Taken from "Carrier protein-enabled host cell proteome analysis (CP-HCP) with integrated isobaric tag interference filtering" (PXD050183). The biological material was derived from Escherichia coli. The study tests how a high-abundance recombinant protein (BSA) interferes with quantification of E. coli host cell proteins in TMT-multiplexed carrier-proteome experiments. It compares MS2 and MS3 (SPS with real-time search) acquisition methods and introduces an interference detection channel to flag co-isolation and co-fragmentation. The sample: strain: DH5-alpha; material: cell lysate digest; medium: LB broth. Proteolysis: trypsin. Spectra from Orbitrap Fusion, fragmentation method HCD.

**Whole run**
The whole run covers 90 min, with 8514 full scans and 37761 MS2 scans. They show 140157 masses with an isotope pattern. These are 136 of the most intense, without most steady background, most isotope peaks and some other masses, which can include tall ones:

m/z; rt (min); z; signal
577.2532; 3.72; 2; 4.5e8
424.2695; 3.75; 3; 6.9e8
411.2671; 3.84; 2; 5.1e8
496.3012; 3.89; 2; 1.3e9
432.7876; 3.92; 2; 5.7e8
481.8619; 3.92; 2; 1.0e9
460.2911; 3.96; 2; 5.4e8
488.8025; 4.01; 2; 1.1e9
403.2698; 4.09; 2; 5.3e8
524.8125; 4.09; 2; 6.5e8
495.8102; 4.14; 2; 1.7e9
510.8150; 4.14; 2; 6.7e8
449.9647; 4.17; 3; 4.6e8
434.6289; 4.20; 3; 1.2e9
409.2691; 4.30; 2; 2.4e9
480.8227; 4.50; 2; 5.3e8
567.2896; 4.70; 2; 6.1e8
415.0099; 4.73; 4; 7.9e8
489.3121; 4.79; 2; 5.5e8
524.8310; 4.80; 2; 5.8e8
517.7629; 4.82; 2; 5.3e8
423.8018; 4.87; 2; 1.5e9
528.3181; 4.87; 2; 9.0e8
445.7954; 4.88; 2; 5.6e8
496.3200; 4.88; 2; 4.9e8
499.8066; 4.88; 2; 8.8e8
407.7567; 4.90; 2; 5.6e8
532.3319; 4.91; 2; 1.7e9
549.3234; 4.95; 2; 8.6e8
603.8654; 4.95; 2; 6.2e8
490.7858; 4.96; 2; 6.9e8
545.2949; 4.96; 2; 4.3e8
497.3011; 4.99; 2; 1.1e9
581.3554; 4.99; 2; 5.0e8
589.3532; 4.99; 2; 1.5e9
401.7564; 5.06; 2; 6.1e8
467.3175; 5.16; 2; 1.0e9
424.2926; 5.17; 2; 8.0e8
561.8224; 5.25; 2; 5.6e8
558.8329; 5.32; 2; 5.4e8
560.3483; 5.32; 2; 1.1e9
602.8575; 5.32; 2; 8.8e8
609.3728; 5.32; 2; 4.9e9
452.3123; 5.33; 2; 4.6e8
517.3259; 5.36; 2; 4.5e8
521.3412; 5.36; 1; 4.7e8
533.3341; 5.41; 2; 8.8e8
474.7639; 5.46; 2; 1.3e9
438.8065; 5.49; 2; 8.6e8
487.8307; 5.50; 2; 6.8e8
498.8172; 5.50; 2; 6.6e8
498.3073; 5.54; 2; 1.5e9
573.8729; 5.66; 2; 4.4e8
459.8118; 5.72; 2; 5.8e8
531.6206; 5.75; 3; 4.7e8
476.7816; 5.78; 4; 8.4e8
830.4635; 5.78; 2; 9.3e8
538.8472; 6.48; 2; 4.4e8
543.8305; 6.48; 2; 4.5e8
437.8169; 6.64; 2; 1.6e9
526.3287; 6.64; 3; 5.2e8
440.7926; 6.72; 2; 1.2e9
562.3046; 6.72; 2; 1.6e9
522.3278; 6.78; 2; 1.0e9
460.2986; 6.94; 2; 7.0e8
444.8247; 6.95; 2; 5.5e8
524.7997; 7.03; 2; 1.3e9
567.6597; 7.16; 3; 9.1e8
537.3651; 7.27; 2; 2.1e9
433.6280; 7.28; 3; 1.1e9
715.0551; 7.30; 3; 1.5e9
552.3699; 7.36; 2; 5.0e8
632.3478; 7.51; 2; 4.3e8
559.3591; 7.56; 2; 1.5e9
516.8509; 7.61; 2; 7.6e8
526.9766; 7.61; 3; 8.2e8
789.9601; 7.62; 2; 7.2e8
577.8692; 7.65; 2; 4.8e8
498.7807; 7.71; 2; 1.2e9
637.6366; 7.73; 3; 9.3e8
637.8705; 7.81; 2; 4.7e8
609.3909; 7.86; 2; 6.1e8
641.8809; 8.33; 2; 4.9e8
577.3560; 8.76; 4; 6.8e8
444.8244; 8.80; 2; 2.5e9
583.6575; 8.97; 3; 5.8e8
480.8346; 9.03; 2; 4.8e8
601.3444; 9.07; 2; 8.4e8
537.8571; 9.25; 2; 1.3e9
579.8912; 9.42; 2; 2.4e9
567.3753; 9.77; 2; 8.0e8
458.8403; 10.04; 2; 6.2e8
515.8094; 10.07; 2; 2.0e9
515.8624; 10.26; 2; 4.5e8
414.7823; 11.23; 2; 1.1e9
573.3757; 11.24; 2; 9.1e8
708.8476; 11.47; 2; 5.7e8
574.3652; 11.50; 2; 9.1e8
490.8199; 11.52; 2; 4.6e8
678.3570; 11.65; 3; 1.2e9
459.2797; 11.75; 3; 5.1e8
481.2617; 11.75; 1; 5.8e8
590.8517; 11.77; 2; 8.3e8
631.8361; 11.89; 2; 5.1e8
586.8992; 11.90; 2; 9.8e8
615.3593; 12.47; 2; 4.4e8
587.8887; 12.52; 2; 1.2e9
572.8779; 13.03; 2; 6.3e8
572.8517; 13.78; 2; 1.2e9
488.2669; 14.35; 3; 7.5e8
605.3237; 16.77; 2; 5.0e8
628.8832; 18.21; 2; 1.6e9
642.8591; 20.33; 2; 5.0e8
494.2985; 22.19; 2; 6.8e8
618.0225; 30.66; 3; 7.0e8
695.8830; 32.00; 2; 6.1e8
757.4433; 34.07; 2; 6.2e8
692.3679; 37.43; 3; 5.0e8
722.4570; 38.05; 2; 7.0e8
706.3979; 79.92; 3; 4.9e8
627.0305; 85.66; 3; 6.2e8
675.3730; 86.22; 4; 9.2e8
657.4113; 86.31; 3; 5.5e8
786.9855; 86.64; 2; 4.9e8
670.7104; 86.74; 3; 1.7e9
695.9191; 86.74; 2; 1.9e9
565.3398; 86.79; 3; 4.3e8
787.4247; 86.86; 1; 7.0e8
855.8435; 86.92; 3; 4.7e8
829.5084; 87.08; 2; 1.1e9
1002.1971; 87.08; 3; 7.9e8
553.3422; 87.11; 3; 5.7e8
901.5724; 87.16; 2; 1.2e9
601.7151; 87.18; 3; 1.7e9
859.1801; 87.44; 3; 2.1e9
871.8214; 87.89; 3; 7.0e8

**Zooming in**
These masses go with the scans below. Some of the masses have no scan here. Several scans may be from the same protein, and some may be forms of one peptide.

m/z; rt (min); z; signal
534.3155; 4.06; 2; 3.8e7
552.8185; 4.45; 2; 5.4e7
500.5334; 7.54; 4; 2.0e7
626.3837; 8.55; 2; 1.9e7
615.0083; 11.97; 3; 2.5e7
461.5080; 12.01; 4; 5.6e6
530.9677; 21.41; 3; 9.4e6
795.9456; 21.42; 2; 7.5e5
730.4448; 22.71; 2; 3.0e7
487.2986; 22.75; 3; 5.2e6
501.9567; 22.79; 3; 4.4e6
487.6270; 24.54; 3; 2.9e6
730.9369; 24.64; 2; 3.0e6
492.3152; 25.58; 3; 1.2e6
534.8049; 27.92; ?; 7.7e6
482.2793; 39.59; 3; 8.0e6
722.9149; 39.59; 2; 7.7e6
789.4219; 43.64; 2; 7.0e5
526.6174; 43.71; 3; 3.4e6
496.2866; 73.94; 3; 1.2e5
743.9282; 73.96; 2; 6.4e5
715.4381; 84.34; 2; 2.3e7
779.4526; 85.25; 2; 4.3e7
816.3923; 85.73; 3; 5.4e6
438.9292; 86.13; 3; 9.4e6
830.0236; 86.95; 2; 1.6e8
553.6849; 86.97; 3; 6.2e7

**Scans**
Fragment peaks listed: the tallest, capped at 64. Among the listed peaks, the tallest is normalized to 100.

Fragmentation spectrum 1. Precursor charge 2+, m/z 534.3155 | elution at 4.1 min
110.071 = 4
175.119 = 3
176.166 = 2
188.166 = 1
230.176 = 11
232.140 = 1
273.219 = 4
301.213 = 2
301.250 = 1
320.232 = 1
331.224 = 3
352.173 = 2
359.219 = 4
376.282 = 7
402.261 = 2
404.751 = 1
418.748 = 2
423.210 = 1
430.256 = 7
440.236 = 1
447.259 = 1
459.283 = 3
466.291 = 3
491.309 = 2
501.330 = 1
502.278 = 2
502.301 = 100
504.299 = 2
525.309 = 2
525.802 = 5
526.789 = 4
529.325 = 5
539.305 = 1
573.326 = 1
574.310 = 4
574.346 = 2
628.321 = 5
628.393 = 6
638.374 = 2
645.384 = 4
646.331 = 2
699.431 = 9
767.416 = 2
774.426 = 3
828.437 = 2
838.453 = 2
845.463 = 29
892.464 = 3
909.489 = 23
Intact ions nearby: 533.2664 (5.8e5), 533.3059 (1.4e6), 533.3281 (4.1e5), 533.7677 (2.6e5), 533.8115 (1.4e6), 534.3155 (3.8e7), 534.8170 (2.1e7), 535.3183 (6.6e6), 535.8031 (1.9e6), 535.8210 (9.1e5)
Ions assigned:
175.119: y1 +R
232.140: y2 +G
440.236: y4 +AH
539.305: y5 +V
638.374: y6 +V
767.416: y7 +E
430.256: b2 +[TMT6plex]-AE
529.325: b3 +V
628.393: b4 +V
699.431: b5 +A
418.748: b6^2 +H
447.259: b7^2 +G
352.173: y3-NH3
423.210: y4-NH3
402.261: a2
501.330: a3
525.309: parent-H2O^2
525.802: parent-NH3^2
110.071: imm H
Possible sequences:
1) [TMT6plex]-AEVVAHGR | 99%

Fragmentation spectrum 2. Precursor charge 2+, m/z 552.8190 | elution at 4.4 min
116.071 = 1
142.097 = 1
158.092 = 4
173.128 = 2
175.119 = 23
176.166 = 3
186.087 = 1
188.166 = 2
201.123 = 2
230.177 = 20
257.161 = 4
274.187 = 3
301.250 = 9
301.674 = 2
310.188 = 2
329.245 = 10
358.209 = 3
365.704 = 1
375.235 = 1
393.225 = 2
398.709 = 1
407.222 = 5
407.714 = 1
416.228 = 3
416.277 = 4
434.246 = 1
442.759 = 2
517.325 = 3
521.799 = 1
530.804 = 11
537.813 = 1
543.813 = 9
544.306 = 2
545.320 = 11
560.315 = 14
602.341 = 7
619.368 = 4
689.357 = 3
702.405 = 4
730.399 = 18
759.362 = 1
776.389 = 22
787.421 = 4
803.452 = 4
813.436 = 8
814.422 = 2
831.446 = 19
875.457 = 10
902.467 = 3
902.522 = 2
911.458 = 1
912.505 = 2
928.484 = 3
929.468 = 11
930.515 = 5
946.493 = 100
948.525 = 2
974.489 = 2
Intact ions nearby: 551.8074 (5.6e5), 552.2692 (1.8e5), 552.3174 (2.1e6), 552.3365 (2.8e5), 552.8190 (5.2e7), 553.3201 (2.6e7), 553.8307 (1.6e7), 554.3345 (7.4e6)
Ions assigned:
175.119: y1 +R
274.187: y2 +V
375.235: y3 +T
560.315: y5 +GQ
689.357: y6 +E
776.389: y7 +S
329.245: b1 +[TMT6plex]-V
416.277: b2 +S
545.320: b3 +E
602.341: b4 +G
730.399: b5 +Q
831.446: b6 +T
930.515: b7 +V
158.092: y1-NH3
257.161: y2-NH3
358.209: y3-NH3
759.362: y7-NH3
813.436: b6-H2O
814.422: b6-NH3
912.505: b7-H2O
301.250: a1
517.325: a3
702.405: a5
803.452: a6
902.522: a7
543.813: parent-H2O^2
544.306: parent-NH3^2
173.128: internal TV-CO
186.087: internal GQ
201.123: internal TV
Possible sequences:
1) [TMT6plex]-VSEGQTVR | 99%

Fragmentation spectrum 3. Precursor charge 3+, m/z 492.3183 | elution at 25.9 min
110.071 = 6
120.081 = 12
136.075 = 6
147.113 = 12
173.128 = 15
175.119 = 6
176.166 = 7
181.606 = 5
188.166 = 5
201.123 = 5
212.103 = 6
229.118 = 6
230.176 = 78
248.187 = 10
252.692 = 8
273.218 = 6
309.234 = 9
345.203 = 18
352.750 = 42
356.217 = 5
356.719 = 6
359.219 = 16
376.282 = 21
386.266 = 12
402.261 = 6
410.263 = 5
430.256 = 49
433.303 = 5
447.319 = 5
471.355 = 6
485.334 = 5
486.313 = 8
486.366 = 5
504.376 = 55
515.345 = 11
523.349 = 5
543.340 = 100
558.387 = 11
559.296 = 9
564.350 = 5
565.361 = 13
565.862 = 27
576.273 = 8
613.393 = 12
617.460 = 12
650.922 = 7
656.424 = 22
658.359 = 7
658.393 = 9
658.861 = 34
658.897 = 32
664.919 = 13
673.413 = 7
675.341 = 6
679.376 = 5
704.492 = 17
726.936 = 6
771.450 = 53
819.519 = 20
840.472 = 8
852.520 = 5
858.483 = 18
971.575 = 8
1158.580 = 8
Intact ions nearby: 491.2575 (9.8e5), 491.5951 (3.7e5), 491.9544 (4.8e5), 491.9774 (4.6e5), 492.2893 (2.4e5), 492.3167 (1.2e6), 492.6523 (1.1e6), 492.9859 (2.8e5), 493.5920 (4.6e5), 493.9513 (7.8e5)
Ions assigned: -
Possible sequences: unassigned

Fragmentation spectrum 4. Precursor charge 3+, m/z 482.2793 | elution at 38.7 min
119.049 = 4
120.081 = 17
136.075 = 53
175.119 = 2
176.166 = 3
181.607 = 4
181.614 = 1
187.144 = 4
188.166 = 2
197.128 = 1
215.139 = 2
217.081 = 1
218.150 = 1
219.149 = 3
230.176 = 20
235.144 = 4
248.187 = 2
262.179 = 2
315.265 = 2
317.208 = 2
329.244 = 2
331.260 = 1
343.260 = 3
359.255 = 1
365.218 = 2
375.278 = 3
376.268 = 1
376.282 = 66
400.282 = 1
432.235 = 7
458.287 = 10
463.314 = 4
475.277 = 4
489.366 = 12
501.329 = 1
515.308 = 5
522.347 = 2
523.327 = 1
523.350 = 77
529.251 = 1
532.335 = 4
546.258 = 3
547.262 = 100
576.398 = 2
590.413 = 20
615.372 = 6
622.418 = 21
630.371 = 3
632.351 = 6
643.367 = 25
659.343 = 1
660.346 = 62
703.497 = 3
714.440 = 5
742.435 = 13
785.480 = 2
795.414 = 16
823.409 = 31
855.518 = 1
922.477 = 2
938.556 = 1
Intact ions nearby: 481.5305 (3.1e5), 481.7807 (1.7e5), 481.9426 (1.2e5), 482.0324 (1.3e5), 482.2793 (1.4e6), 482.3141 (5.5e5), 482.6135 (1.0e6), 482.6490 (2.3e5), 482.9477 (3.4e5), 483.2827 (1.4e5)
Ions assigned:
376.282: y1 +K[TMT6plex]
523.350: y2 +F
262.179: y2^2
622.418: y3 +V
785.480: y4 +Y
317.208: b1 +[TMT6plex]-S
432.235: b2 +D
547.262: b3 +D
660.346: b4 +L
823.409: b5 +Y
922.477: b6 +V
359.255: y1-NH3
529.251: b3-H2O
632.351: a4
795.414: a5
120.081: imm F
136.075: imm Y
Possible sequences:
1) [TMT6plex]-SDDLYVFK[TMT6plex] | 99%

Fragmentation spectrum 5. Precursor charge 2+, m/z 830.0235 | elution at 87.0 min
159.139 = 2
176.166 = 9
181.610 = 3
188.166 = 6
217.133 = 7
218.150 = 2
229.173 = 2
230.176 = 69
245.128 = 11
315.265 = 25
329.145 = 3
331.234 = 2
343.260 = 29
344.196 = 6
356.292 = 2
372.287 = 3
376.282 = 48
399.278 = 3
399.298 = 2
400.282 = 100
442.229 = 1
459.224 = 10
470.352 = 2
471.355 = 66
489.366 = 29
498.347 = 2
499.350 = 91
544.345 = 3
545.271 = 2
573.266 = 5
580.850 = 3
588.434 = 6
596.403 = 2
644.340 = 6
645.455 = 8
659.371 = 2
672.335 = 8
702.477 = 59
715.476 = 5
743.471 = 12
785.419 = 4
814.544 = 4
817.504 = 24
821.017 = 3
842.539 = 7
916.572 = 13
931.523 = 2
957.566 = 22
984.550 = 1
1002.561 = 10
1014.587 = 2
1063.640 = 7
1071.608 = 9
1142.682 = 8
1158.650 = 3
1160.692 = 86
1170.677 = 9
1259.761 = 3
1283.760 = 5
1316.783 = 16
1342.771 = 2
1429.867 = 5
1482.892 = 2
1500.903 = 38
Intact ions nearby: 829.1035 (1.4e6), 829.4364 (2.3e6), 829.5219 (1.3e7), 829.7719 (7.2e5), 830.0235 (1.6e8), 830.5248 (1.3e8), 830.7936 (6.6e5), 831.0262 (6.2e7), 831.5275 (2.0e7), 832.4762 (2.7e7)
Ions assigned:
376.282: y1 +K[TMT6plex]
489.366: y2 +I
588.434: y3 +V
645.455: y4 +G
702.477: y5 +G
817.504: y6 +D
916.572: y7 +V
1063.640: y8 +F
1160.692: y9 +P
580.850: y9^2
1259.761: y10 +V
1316.783: y11 +G
343.260: b1 +[TMT6plex]-I
400.282: b2 +G
499.350: b3 +V
596.403: b4 +P
743.471: b5 +F
842.539: b6 +V
957.566: b7 +D
1014.587: b8 +G
1071.608: b9 +G
1170.677: b10 +V
1283.760: b11 +I
1142.682: y9-H2O
315.265: a1
372.287: a2
471.355: a3
715.476: a5
814.544: a6
821.017: parent-H2O^2
217.133: internal PF-CO
245.128: internal PF
329.145: internal VDGG
344.196: internal VPF
459.224: internal PFVD
573.266: internal PFVDGG
Possible sequences:
1) [TMT6plex]-IGVPFVDGGVIK[TMT6plex] | 99%

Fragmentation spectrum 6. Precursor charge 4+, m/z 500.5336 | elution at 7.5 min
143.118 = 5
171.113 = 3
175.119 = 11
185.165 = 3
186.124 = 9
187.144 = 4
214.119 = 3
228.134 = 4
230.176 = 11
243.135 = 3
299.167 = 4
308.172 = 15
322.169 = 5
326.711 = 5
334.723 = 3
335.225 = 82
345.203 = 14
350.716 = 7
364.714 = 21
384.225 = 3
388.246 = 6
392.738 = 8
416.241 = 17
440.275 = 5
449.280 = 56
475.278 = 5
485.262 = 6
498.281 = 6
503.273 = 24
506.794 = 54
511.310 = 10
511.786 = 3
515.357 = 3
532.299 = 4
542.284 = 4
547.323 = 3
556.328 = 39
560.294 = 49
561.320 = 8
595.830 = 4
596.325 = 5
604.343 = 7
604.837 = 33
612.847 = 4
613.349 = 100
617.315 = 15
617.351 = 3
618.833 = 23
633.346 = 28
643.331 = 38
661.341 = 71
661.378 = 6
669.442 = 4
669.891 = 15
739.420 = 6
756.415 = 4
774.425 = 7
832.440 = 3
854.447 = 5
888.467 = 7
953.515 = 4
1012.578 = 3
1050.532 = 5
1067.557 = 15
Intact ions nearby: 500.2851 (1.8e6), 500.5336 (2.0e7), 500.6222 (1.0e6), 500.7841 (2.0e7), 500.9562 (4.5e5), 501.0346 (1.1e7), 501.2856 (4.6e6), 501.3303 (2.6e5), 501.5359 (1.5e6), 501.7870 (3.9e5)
Ions assigned:
175.119: y1 +R
669.442: y3 +HK[TMT6plex]
335.225: y3^2
392.738: y4^2 +D
449.280: y5^2 +I
1012.578: y6 +D
506.794: y6^2
556.328: y7^2 +V
613.349: y8^2 +N
669.891: y9^2 +I
345.203: b1 +[TMT6plex]-D
416.241: b2 +A
503.273: b3 +S
560.294: b4 +G
661.341: b5 +T
774.425: b6 +I
888.467: b7 +N
515.357: y2-NH3
326.711: y3-NH3^2
384.225: y4-NH3^2
440.275: y5-H2O^2
498.281: y6-NH3^2
547.323: y7-H2O^2
604.343: y8-H2O^2
604.837: y8-NH3^2
661.378: y9-NH3^2
485.262: b3-H2O
542.284: b4-H2O
643.331: b5-H2O
756.415: b6-H2O
388.246: a2
475.278: a3
532.299: a4
633.346: a5
186.124: internal NV-CO
214.119: internal NV
228.134: internal IN
Possible sequences:
1) [TMT6plex]-DASGTINVDIDHK[TMT6plex]R | 99%

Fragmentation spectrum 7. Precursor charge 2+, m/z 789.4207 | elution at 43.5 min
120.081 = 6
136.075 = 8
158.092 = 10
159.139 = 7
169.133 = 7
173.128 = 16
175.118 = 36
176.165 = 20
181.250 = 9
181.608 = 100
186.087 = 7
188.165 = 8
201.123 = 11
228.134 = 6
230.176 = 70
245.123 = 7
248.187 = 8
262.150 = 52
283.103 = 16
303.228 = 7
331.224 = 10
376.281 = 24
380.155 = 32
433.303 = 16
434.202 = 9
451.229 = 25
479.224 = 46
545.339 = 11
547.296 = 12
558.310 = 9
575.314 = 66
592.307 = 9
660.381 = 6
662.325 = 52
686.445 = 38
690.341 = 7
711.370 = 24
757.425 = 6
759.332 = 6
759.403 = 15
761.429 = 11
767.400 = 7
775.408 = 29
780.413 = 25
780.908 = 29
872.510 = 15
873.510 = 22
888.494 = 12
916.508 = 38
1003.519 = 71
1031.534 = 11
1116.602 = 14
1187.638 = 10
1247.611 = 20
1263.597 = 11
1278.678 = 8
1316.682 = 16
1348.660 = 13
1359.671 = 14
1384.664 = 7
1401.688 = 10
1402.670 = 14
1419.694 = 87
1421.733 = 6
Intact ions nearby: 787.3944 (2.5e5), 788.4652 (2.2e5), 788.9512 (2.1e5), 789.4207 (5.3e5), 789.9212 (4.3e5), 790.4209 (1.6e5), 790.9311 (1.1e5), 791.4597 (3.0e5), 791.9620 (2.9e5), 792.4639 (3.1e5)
Ions assigned:
175.118: y1 +R
262.150: y2 +S
575.314: y5 +LAE
690.341: y6 +D
916.508: y8 +LL
1031.534: y9 +D
1247.611: y11 +SE
331.224: b1 +[TMT6plex]-T
547.296: b3 +SE
662.325: b4 +D
775.408: b5 +L
888.494: b6 +L
1003.519: b7 +D
1116.602: b8 +L
1187.638: b9 +A
1316.682: b10 +E
158.092: y1-NH3
245.123: y2-NH3
303.228: a1
780.413: parent-H2O^2
780.908: parent-NH3^2
Possible sequences:
1) [TMT6plex]-TSEDLLDLAESR | 99%

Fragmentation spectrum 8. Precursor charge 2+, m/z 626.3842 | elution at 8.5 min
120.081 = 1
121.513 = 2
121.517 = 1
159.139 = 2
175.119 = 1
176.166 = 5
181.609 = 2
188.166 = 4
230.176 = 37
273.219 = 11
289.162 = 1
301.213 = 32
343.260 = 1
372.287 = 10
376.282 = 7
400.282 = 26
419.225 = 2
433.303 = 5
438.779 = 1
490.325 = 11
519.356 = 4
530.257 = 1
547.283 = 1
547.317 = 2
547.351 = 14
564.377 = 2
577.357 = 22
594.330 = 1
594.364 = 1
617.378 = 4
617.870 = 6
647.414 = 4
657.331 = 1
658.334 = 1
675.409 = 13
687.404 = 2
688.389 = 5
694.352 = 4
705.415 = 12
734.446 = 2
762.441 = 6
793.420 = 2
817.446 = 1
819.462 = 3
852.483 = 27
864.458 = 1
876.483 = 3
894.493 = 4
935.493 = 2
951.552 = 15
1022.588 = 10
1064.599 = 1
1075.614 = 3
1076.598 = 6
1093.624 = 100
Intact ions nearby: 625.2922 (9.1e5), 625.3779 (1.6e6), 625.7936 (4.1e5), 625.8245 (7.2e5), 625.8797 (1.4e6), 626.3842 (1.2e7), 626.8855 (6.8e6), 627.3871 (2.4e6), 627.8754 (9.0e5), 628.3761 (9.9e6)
Ions assigned:
376.282: y1 +K[TMT6plex]
433.303: y2 +G
490.325: y3 +G
577.357: y4 +S
705.415: y5 +Q
852.483: y6 +F
951.552: y7 +V
301.213: b1 +[TMT6plex]-A
400.282: b2 +V
547.351: b3 +F
675.409: b4 +Q
762.441: b5 +S
819.462: b6 +G
876.483: b7 +G
687.404: y5-H2O
688.389: y5-NH3
273.219: a1
372.287: a2
519.356: a3
647.414: a4
734.446: a5
617.378: parent-H2O^2
617.870: parent-NH3^2
120.081: imm F
Possible sequences:
1) [TMT6plex]-AVFQSGGK[TMT6plex] | 99%

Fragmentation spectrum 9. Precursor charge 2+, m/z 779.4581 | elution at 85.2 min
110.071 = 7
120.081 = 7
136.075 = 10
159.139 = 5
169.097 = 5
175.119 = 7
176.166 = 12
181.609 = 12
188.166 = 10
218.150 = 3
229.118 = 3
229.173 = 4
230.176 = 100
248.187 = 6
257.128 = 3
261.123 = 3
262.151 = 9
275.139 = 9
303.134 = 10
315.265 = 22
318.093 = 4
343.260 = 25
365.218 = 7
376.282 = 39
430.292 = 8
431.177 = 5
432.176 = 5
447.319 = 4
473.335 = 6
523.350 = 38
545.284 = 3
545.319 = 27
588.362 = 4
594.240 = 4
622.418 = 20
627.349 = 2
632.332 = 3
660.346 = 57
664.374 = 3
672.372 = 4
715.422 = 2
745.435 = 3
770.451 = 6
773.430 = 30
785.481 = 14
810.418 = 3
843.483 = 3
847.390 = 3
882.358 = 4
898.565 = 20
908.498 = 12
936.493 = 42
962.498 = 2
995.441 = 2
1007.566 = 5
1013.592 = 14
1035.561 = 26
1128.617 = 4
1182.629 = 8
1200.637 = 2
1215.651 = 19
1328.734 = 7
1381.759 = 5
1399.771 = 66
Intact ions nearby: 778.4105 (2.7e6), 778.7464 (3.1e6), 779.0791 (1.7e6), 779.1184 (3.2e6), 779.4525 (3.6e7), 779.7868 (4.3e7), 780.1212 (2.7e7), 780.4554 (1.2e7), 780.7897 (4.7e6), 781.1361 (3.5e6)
Against scan 4, the neutral mass is about 113.09 Da heavier. Recurring here: that scan's y1, y2, y3 and y4. Shifted by that mass: scan 4's b1 to 430.292 (b2 here), b2 to 545.319 (b3 here), b3 to 660.346 (b4 here), b4 to 773.430 (b5 here), b5 to 936.493 (b6 here).
Ions assigned:
376.282: y1 +K[TMT6plex]
523.350: y2 +F
622.418: y3 +V
785.481: y4 +Y
898.565: y5 +L
1013.592: y6 +D
1128.617: y7 +D
1215.651: y8 +S
343.260: b1 +[TMT6plex]-I
430.292: b2 +S
545.319: b3 +D
660.346: b4 +D
773.430: b5 +L
936.493: b6 +Y
1035.561: b7 +V
1182.629: b8 +F
315.265: a1
745.435: a5
908.498: a6
1007.566: a7
770.451: parent-H2O^2
229.118: internal DL
318.093: internal SDD
431.177: internal SDDL
120.081: imm F
136.075: imm Y
Possible sequences:
1) [TMT6plex]-ISDDLYVFK[TMT6plex] | 99%

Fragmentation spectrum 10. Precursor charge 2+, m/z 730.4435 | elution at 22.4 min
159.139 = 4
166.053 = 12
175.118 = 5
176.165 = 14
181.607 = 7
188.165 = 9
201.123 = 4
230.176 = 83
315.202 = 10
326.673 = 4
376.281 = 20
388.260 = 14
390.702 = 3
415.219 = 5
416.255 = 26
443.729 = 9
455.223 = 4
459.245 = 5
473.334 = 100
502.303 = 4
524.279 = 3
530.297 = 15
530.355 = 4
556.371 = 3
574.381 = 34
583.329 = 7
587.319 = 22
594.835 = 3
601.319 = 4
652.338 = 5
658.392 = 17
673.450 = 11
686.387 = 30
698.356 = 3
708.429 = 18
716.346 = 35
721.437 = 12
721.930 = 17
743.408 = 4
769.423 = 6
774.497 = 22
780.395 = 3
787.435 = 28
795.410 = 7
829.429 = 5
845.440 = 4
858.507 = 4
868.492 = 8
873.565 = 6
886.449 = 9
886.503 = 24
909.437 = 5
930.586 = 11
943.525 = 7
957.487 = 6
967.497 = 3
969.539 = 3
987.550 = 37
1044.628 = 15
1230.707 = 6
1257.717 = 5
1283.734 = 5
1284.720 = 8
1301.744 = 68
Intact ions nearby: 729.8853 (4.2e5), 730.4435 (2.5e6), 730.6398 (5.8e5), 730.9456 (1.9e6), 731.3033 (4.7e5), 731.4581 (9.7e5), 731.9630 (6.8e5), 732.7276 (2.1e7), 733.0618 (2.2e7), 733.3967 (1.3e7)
Ions assigned:
376.281: y1 +K[TMT6plex]
473.334: y2 +P
574.381: y3 +T
673.450: y4 +V
774.497: y5 +T
873.565: y6 +V
930.586: y7 +G
1044.628: y8 +N
416.255: b1 +[TMT6plex]-W
530.297: b2 +N
587.319: b3 +G
686.387: b4 +V
787.435: b5 +T
886.503: b6 +V
987.550: b7 +T
556.371: y3-H2O
769.423: b5-H2O
868.492: b6-H2O
969.539: b7-H2O
388.260: a1
502.303: a2
658.392: a4
858.507: a6
721.437: parent-H2O^2
721.930: parent-NH3^2
201.123: internal VT
Possible sequences:
1) [TMT6plex]-WNGVTVTPK[TMT6plex] | 99%

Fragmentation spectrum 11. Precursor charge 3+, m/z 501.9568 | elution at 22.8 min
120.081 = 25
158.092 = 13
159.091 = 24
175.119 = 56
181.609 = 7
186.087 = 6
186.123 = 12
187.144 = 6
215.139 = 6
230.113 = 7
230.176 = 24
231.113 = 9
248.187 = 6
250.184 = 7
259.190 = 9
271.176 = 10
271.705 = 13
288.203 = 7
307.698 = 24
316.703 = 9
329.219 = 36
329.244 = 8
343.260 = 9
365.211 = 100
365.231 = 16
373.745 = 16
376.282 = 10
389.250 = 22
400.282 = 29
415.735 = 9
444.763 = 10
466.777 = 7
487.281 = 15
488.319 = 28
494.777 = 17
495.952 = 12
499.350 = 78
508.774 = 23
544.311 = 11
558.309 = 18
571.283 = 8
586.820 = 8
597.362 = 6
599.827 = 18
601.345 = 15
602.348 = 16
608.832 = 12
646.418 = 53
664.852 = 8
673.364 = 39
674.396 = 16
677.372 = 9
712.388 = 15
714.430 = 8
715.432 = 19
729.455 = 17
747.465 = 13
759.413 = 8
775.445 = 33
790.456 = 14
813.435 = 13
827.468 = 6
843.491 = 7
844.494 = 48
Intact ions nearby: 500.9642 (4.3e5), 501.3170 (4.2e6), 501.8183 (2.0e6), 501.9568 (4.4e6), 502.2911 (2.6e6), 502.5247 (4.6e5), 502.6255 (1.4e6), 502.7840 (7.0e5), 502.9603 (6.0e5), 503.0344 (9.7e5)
Ions assigned:
175.119: y1 +R
288.203: y2 +L
389.250: y3 +T
488.319: y4 +V
674.396: y5 +W
775.445: y6 +T
343.260: b1 +[TMT6plex]-L
499.350: b2 +R
250.184: b2^2
307.698: b3^2 +D
365.211: b4^2 +D
415.735: b5^2 +T
508.774: b6^2 +W
558.309: b7^2 +V
608.832: b8^2 +T
158.092: y1-NH3
271.176: y2-NH3
186.123: y3-H2O^2
597.362: b3-NH3
712.388: b4-NH3
813.435: b5-NH3
599.827: b8-H2O^2
495.952: parent-H2O^3
187.144: internal TL-CO
215.139: internal TL
159.091: imm W
Possible sequences:
1) [TMT6plex]-LRDDTWVTLR | 99%

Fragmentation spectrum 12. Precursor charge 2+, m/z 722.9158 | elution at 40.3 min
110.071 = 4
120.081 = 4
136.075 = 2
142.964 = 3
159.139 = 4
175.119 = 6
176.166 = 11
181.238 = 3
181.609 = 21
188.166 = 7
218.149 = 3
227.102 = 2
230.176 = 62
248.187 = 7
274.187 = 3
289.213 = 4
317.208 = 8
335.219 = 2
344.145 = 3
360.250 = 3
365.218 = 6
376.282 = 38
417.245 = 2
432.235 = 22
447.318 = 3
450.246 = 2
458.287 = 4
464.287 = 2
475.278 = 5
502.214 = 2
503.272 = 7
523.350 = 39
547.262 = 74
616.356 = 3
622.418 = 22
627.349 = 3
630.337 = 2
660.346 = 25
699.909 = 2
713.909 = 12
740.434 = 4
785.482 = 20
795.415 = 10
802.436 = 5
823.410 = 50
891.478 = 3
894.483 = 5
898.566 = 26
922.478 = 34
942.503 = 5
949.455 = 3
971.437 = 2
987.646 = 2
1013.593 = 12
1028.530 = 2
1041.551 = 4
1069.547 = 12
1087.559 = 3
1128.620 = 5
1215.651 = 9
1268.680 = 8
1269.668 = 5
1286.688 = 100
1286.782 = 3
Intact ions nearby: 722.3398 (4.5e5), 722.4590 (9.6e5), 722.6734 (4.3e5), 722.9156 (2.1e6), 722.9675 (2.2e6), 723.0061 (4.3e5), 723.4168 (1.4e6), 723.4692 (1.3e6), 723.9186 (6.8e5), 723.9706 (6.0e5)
Same neutral mass as scan 4, in a different charge state, but 2 min later. The peaks in common include scan 4's b3, b4, b5, b6, y1, y2, y3 and y4.
Ions assigned:
376.282: y1 +K[TMT6plex]
523.350: y2 +F
622.418: y3 +V
785.482: y4 +Y
898.566: y5 +L
1013.593: y6 +D
1128.620: y7 +D
317.208: b1 +[TMT6plex]-S
432.235: b2 +D
547.262: b3 +D
660.346: b4 +L
823.410: b5 +Y
922.478: b6 +V
1069.547: b7 +F
289.213: a1
795.415: a5
894.483: a6
1041.551: a7
713.909: parent-H2O^2
120.081: imm F
136.075: imm Y
Possible sequences:
1) [TMT6plex]-SDDLYVFK[TMT6plex] | 99%

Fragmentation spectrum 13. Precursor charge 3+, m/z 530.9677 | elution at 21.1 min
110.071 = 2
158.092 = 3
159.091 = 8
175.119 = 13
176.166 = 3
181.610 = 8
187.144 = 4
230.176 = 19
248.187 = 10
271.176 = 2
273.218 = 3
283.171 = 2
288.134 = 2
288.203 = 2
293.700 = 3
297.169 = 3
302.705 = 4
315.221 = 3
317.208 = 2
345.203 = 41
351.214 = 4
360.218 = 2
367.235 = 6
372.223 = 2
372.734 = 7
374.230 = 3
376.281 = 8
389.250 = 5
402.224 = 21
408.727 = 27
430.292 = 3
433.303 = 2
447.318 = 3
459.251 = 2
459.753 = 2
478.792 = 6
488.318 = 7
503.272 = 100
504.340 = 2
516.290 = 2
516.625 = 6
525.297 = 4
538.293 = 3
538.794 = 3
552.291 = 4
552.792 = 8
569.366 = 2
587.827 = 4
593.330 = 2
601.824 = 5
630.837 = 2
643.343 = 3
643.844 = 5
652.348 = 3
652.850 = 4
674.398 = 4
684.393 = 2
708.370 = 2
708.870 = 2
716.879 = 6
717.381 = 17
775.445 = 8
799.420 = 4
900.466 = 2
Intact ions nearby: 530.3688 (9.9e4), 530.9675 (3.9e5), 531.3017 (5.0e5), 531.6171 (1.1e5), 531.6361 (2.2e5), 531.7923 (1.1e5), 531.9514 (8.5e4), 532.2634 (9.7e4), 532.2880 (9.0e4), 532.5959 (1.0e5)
Against scan 11, the neutral mass is about 87.03 Da heavier. Shared peaks include scan 11's y1, y2, y3, y4, y5 and y6. Shifted by that mass, divided by the ion's charge: that scan's b1 to 430.292 (b2 here), b2^2 to 293.700 (b3^2 here), b3^2 to 351.214 (b4^2 here), b4^2 to 408.727 (b5^2 here), b5^2 to 459.251 (b6^2 here).
Ions assigned:
175.119: y1 +R
288.203: y2 +L
389.250: y3 +T
488.318: y4 +V
674.398: y5 +W
775.445: y6 +T
317.208: b1 +[TMT6plex]-S
430.292: b2 +L
293.700: b3^2 +R
351.214: b4^2 +D
408.727: b5^2 +D
459.251: b6^2 +T
552.291: b7^2 +W
601.824: b8^2 +V
652.348: b9^2 +T
158.092: y1-NH3
271.176: y2-NH3
372.223: y3-NH3
569.366: b3-NH3
684.393: b4-NH3
799.420: b5-NH3
900.466: b6-NH3
643.343: b9-H2O^2
643.844: b9-NH3^2
525.297: parent-NH3^3
159.091: imm W
459.753: b6^2 iso1
652.850: b9^2 iso1
Possible sequences:
1) [TMT6plex]-SLRDDTWVTLR | 99%

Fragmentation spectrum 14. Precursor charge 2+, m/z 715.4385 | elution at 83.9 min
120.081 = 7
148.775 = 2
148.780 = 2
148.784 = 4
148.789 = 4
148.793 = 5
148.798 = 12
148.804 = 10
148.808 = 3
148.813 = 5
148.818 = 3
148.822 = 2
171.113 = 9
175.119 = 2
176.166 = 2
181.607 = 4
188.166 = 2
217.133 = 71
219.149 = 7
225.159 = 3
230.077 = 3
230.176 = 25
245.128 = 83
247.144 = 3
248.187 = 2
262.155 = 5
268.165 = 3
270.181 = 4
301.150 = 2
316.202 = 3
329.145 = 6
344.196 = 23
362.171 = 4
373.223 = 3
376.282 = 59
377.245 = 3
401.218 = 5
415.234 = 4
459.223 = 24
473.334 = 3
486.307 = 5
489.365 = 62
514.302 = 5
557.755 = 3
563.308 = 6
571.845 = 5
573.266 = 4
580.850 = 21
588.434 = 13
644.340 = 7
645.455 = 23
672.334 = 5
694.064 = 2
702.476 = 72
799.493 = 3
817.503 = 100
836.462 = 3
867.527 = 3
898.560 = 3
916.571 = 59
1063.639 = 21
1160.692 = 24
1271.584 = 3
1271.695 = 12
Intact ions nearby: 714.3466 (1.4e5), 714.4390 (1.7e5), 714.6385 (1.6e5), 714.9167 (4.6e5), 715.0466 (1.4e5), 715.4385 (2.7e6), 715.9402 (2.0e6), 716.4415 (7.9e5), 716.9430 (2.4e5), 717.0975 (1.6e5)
Against scan 5, this peptide measures about 229.17 Da lighter. The peaks in common include that scan's y3, y4, y5, y6, y7, y8, y9 and y9^2. Moved by the same mass: that scan's b2 to 171.113, b3 to 270.181, b5 to 514.302.
Ions assigned:
376.282: y1 +K[TMT6plex]
489.365: y2 +I
588.434: y3 +V
645.455: y4 +G
702.476: y5 +G
817.503: y6 +D
916.571: y7 +V
1063.639: y8 +F
1160.692: y9 +P
580.850: y9^2
171.113: b2 +IG
270.181: b3 +V
514.302: b5 +PF
799.493: y6-H2O
898.560: y7-H2O
571.845: y9-H2O^2
486.307: a5
217.133: internal PF-CO
219.149: internal FV-CO
230.077: internal DGG
245.128: internal PF
247.144: internal FV
329.145: internal VDGG
344.196: internal VPF
362.171: internal FVD
401.218: internal GVPF
459.223: internal PFVD
573.266: internal PFVDGG
120.081: imm F
Possible sequences:
1) IGVPFVDGGVIK[TMT6plex] | 99%

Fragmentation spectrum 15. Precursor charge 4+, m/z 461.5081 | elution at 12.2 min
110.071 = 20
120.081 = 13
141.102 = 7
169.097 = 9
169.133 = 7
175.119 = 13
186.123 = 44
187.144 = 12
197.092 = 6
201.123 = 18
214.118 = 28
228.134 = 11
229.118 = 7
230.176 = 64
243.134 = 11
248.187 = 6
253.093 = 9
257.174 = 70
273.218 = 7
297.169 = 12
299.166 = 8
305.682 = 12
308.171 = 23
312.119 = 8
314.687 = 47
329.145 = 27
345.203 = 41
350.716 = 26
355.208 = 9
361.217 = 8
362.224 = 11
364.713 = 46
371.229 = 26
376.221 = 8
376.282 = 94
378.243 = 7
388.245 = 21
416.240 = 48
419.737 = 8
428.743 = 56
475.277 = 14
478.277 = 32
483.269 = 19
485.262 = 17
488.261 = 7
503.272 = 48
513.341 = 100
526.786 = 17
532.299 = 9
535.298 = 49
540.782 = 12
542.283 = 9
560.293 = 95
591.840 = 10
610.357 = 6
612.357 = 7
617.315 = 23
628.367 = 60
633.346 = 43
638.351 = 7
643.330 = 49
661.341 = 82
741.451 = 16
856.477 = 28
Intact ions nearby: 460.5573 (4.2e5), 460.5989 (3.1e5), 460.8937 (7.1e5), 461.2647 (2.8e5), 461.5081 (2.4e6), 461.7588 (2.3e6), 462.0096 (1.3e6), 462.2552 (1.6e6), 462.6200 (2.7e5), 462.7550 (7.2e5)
Compared with scan 6, the neutral mass is about 156.10 Da lighter. The peaks in common include that scan's b1, b2, b3, b4 and b5. Shifted by that mass, divided by the ion's charge: scan 6's y3 to 513.341 (y2 here), y3^2 to 257.174 (y2^2 here), y4^2 to 314.687 (y3^2 here), y5^2 to 371.229 (y4^2 here), y6 to 856.477 (y5 here).
Ions assigned:
376.282: y1 +K[TMT6plex]
513.341: y2 +H
257.174: y2^2
628.367: y3 +D
314.687: y3^2
741.451: y4 +I
371.229: y4^2
856.477: y5 +D
428.743: y5^2
478.277: y6^2 +V
535.298: y7^2 +N
591.840: y8^2 +I
345.203: b1 +[TMT6plex]-D
416.240: b2 +A
503.272: b3 +S
560.293: b4 +G
661.341: b5 +T
610.357: y3-H2O
305.682: y3-H2O^2
362.224: y4-H2O^2
419.737: y5-H2O^2
526.786: y7-NH3^2
485.262: b3-H2O
542.283: b4-H2O
643.330: b5-H2O
388.245: a2
475.277: a3
532.299: a4
633.346: a5
186.123: internal NV-CO
201.123: internal DI-CO
214.118: internal NV
228.134: internal IN
229.118: internal DI
253.093: internal DH
110.071: imm H
Possible sequences:
1) [TMT6plex]-DASGTINVDIDHK[TMT6plex] | 99%

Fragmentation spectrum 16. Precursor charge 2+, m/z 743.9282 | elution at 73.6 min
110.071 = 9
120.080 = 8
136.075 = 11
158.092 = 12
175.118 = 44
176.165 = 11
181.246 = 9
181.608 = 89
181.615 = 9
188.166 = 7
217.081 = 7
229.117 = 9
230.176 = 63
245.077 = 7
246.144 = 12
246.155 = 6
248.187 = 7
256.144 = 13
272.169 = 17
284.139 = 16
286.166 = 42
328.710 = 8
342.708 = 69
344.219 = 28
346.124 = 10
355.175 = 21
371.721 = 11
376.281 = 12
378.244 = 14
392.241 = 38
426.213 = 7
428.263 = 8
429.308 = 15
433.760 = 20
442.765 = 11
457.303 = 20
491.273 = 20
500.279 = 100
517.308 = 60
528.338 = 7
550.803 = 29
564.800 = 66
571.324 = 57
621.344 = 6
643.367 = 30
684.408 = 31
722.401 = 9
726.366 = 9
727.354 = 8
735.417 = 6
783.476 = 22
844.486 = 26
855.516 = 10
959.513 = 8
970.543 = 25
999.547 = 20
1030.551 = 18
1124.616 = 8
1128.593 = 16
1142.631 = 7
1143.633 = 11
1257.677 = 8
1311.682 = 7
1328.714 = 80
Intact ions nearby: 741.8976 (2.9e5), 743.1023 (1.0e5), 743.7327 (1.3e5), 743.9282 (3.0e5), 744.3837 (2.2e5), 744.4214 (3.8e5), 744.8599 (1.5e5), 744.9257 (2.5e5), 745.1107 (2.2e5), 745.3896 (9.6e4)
Ions assigned:
175.118: y1 +R
246.155: y2 +A
517.308: y5 +ATV
844.486: y8 +VLD
959.513: y9 +D
1030.551: y10 +A
1143.633: y11 +I
344.219: b1 +[TMT6plex]-N
457.303: b2 +I
528.338: b3 +A
643.367: b4 +D
855.516: b6 +VL
970.543: b7 +D
1142.631: b9 +AT
158.092: y1-NH3
428.263: y4-H2O
500.279: y5-NH3
1124.616: b9-H2O
429.308: a2
735.417: parent-NH3^2
Possible sequences:
1) [TMT6plex]-NIADVLDATVAR | 99%

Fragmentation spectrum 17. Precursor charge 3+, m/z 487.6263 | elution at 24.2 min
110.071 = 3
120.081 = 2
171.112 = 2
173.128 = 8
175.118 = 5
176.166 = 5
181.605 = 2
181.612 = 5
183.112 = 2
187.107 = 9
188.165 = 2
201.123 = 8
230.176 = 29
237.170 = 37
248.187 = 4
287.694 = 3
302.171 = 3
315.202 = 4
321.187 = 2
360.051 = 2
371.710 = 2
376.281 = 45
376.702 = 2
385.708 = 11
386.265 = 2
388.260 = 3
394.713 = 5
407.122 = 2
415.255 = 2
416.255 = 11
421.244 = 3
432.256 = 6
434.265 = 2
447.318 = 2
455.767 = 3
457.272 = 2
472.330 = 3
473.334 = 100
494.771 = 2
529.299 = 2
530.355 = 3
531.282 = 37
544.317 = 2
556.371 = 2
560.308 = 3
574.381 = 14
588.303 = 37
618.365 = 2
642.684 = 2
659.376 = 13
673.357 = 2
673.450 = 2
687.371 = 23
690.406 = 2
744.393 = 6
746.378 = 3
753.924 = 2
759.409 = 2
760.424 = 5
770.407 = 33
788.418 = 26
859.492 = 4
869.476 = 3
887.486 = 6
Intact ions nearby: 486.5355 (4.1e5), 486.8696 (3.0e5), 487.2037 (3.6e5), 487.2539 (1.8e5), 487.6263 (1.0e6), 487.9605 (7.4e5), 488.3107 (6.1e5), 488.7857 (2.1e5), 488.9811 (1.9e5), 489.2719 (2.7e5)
Compared with scan 10, the neutral mass is about 0.98 Da heavier. The peaks in common include that scan's b1, y1, y2, y3 and y4. Moved by the same mass: scan 10's b2 to 531.282, b3 to 588.303, b4 to 687.371, b5 to 788.418, b6 to 887.486.
Ions assigned:
376.281: y1 +K[TMT6plex]
473.334: y2 +P
237.170: y2^2
574.381: y3 +T
287.694: y3^2
673.450: y4 +V
416.255: b1 +[TMT6plex]-W
531.282: b2 +N[Deamidated]
588.303: b3 +G
687.371: b4 +V
788.418: b5 +T
887.486: b6 +V
556.371: y3-H2O
770.407: b5-H2O
869.476: b6-H2O
388.260: a1
560.308: a3
659.376: a4
760.424: a5
859.492: a6
Possible sequences:
1) [TMT6plex]-WN[Deamidated]GVTVTPK[TMT6plex] | 99%

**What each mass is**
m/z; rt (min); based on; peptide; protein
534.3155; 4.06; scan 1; [TMT6plex]-AEVVAHGR; rplU
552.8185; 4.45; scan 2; [TMT6plex]-VSEGQTVR; rplU
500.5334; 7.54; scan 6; [TMT6plex]-DASGTINVDIDHK[TMT6plex]R; ygiW
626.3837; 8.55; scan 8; [TMT6plex]-AVFQSGGK[TMT6plex]; rplU
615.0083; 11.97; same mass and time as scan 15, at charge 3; [TMT6plex]-DASGTINVDIDHK[TMT6plex]; ygiW
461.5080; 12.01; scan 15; [TMT6plex]-DASGTINVDIDHK[TMT6plex]; ygiW
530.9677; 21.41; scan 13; [TMT6plex]-SLRDDTWVTLR; ygiW
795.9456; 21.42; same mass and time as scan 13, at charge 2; [TMT6plex]-SLRDDTWVTLR; ygiW
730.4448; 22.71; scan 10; [TMT6plex]-WNGVTVTPK[TMT6plex]; ygiW
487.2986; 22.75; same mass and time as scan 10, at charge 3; [TMT6plex]-WNGVTVTPK[TMT6plex]; ygiW
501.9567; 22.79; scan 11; [TMT6plex]-LRDDTWVTLR; ygiW
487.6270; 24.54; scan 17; [TMT6plex]-WN[Deamidated]GVTVTPK[TMT6plex]; ygiW
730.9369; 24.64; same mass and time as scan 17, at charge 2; [TMT6plex]-WN[Deamidated]GVTVTPK[TMT6plex]; ygiW
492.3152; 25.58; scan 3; unknown; -
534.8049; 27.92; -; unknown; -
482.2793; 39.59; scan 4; [TMT6plex]-SDDLYVFK[TMT6plex]; ygiW
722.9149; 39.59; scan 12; [TMT6plex]-SDDLYVFK[TMT6plex]; ygiW
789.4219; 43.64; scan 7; [TMT6plex]-TSEDLLDLAESR; dnaB
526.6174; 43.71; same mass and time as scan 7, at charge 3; [TMT6plex]-TSEDLLDLAESR; dnaB
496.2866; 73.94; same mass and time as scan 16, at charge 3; [TMT6plex]-NIADVLDATVAR; dnaB
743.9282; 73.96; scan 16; [TMT6plex]-NIADVLDATVAR; dnaB
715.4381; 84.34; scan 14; IGVPFVDGGVIK[TMT6plex]; rplU
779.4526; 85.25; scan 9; [TMT6plex]-ISDDLYVFK[TMT6plex]; ygiW
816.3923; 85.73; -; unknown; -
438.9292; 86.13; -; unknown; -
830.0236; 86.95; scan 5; [TMT6plex]-IGVPFVDGGVIK[TMT6plex]; rplU
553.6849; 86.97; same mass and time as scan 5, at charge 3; [TMT6plex]-IGVPFVDGGVIK[TMT6plex]; rplU

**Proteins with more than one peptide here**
- Scans 1, 2, 5, 8 and 14: 4 peptides of Large ribosomal subunit protein bL21 (rplU, P0AG49). These scans cover residues 3-10, 14-21 and 49-68 of its 103 residues.
- Scans 4, 6, 9, 10, 11, 12, 13, 15 and 17: 7 peptides of Protein YgiW (ygiW, P0ADU6). These scans cover residues 54-64 and 71-102 of its 130 residues.
- Scans 7 and 16: 2 peptides of Replicative DNA helicase DnaB (dnaB, Q8X5V3). These scans cover residues 153-164 and 181-192 of its 471 residues.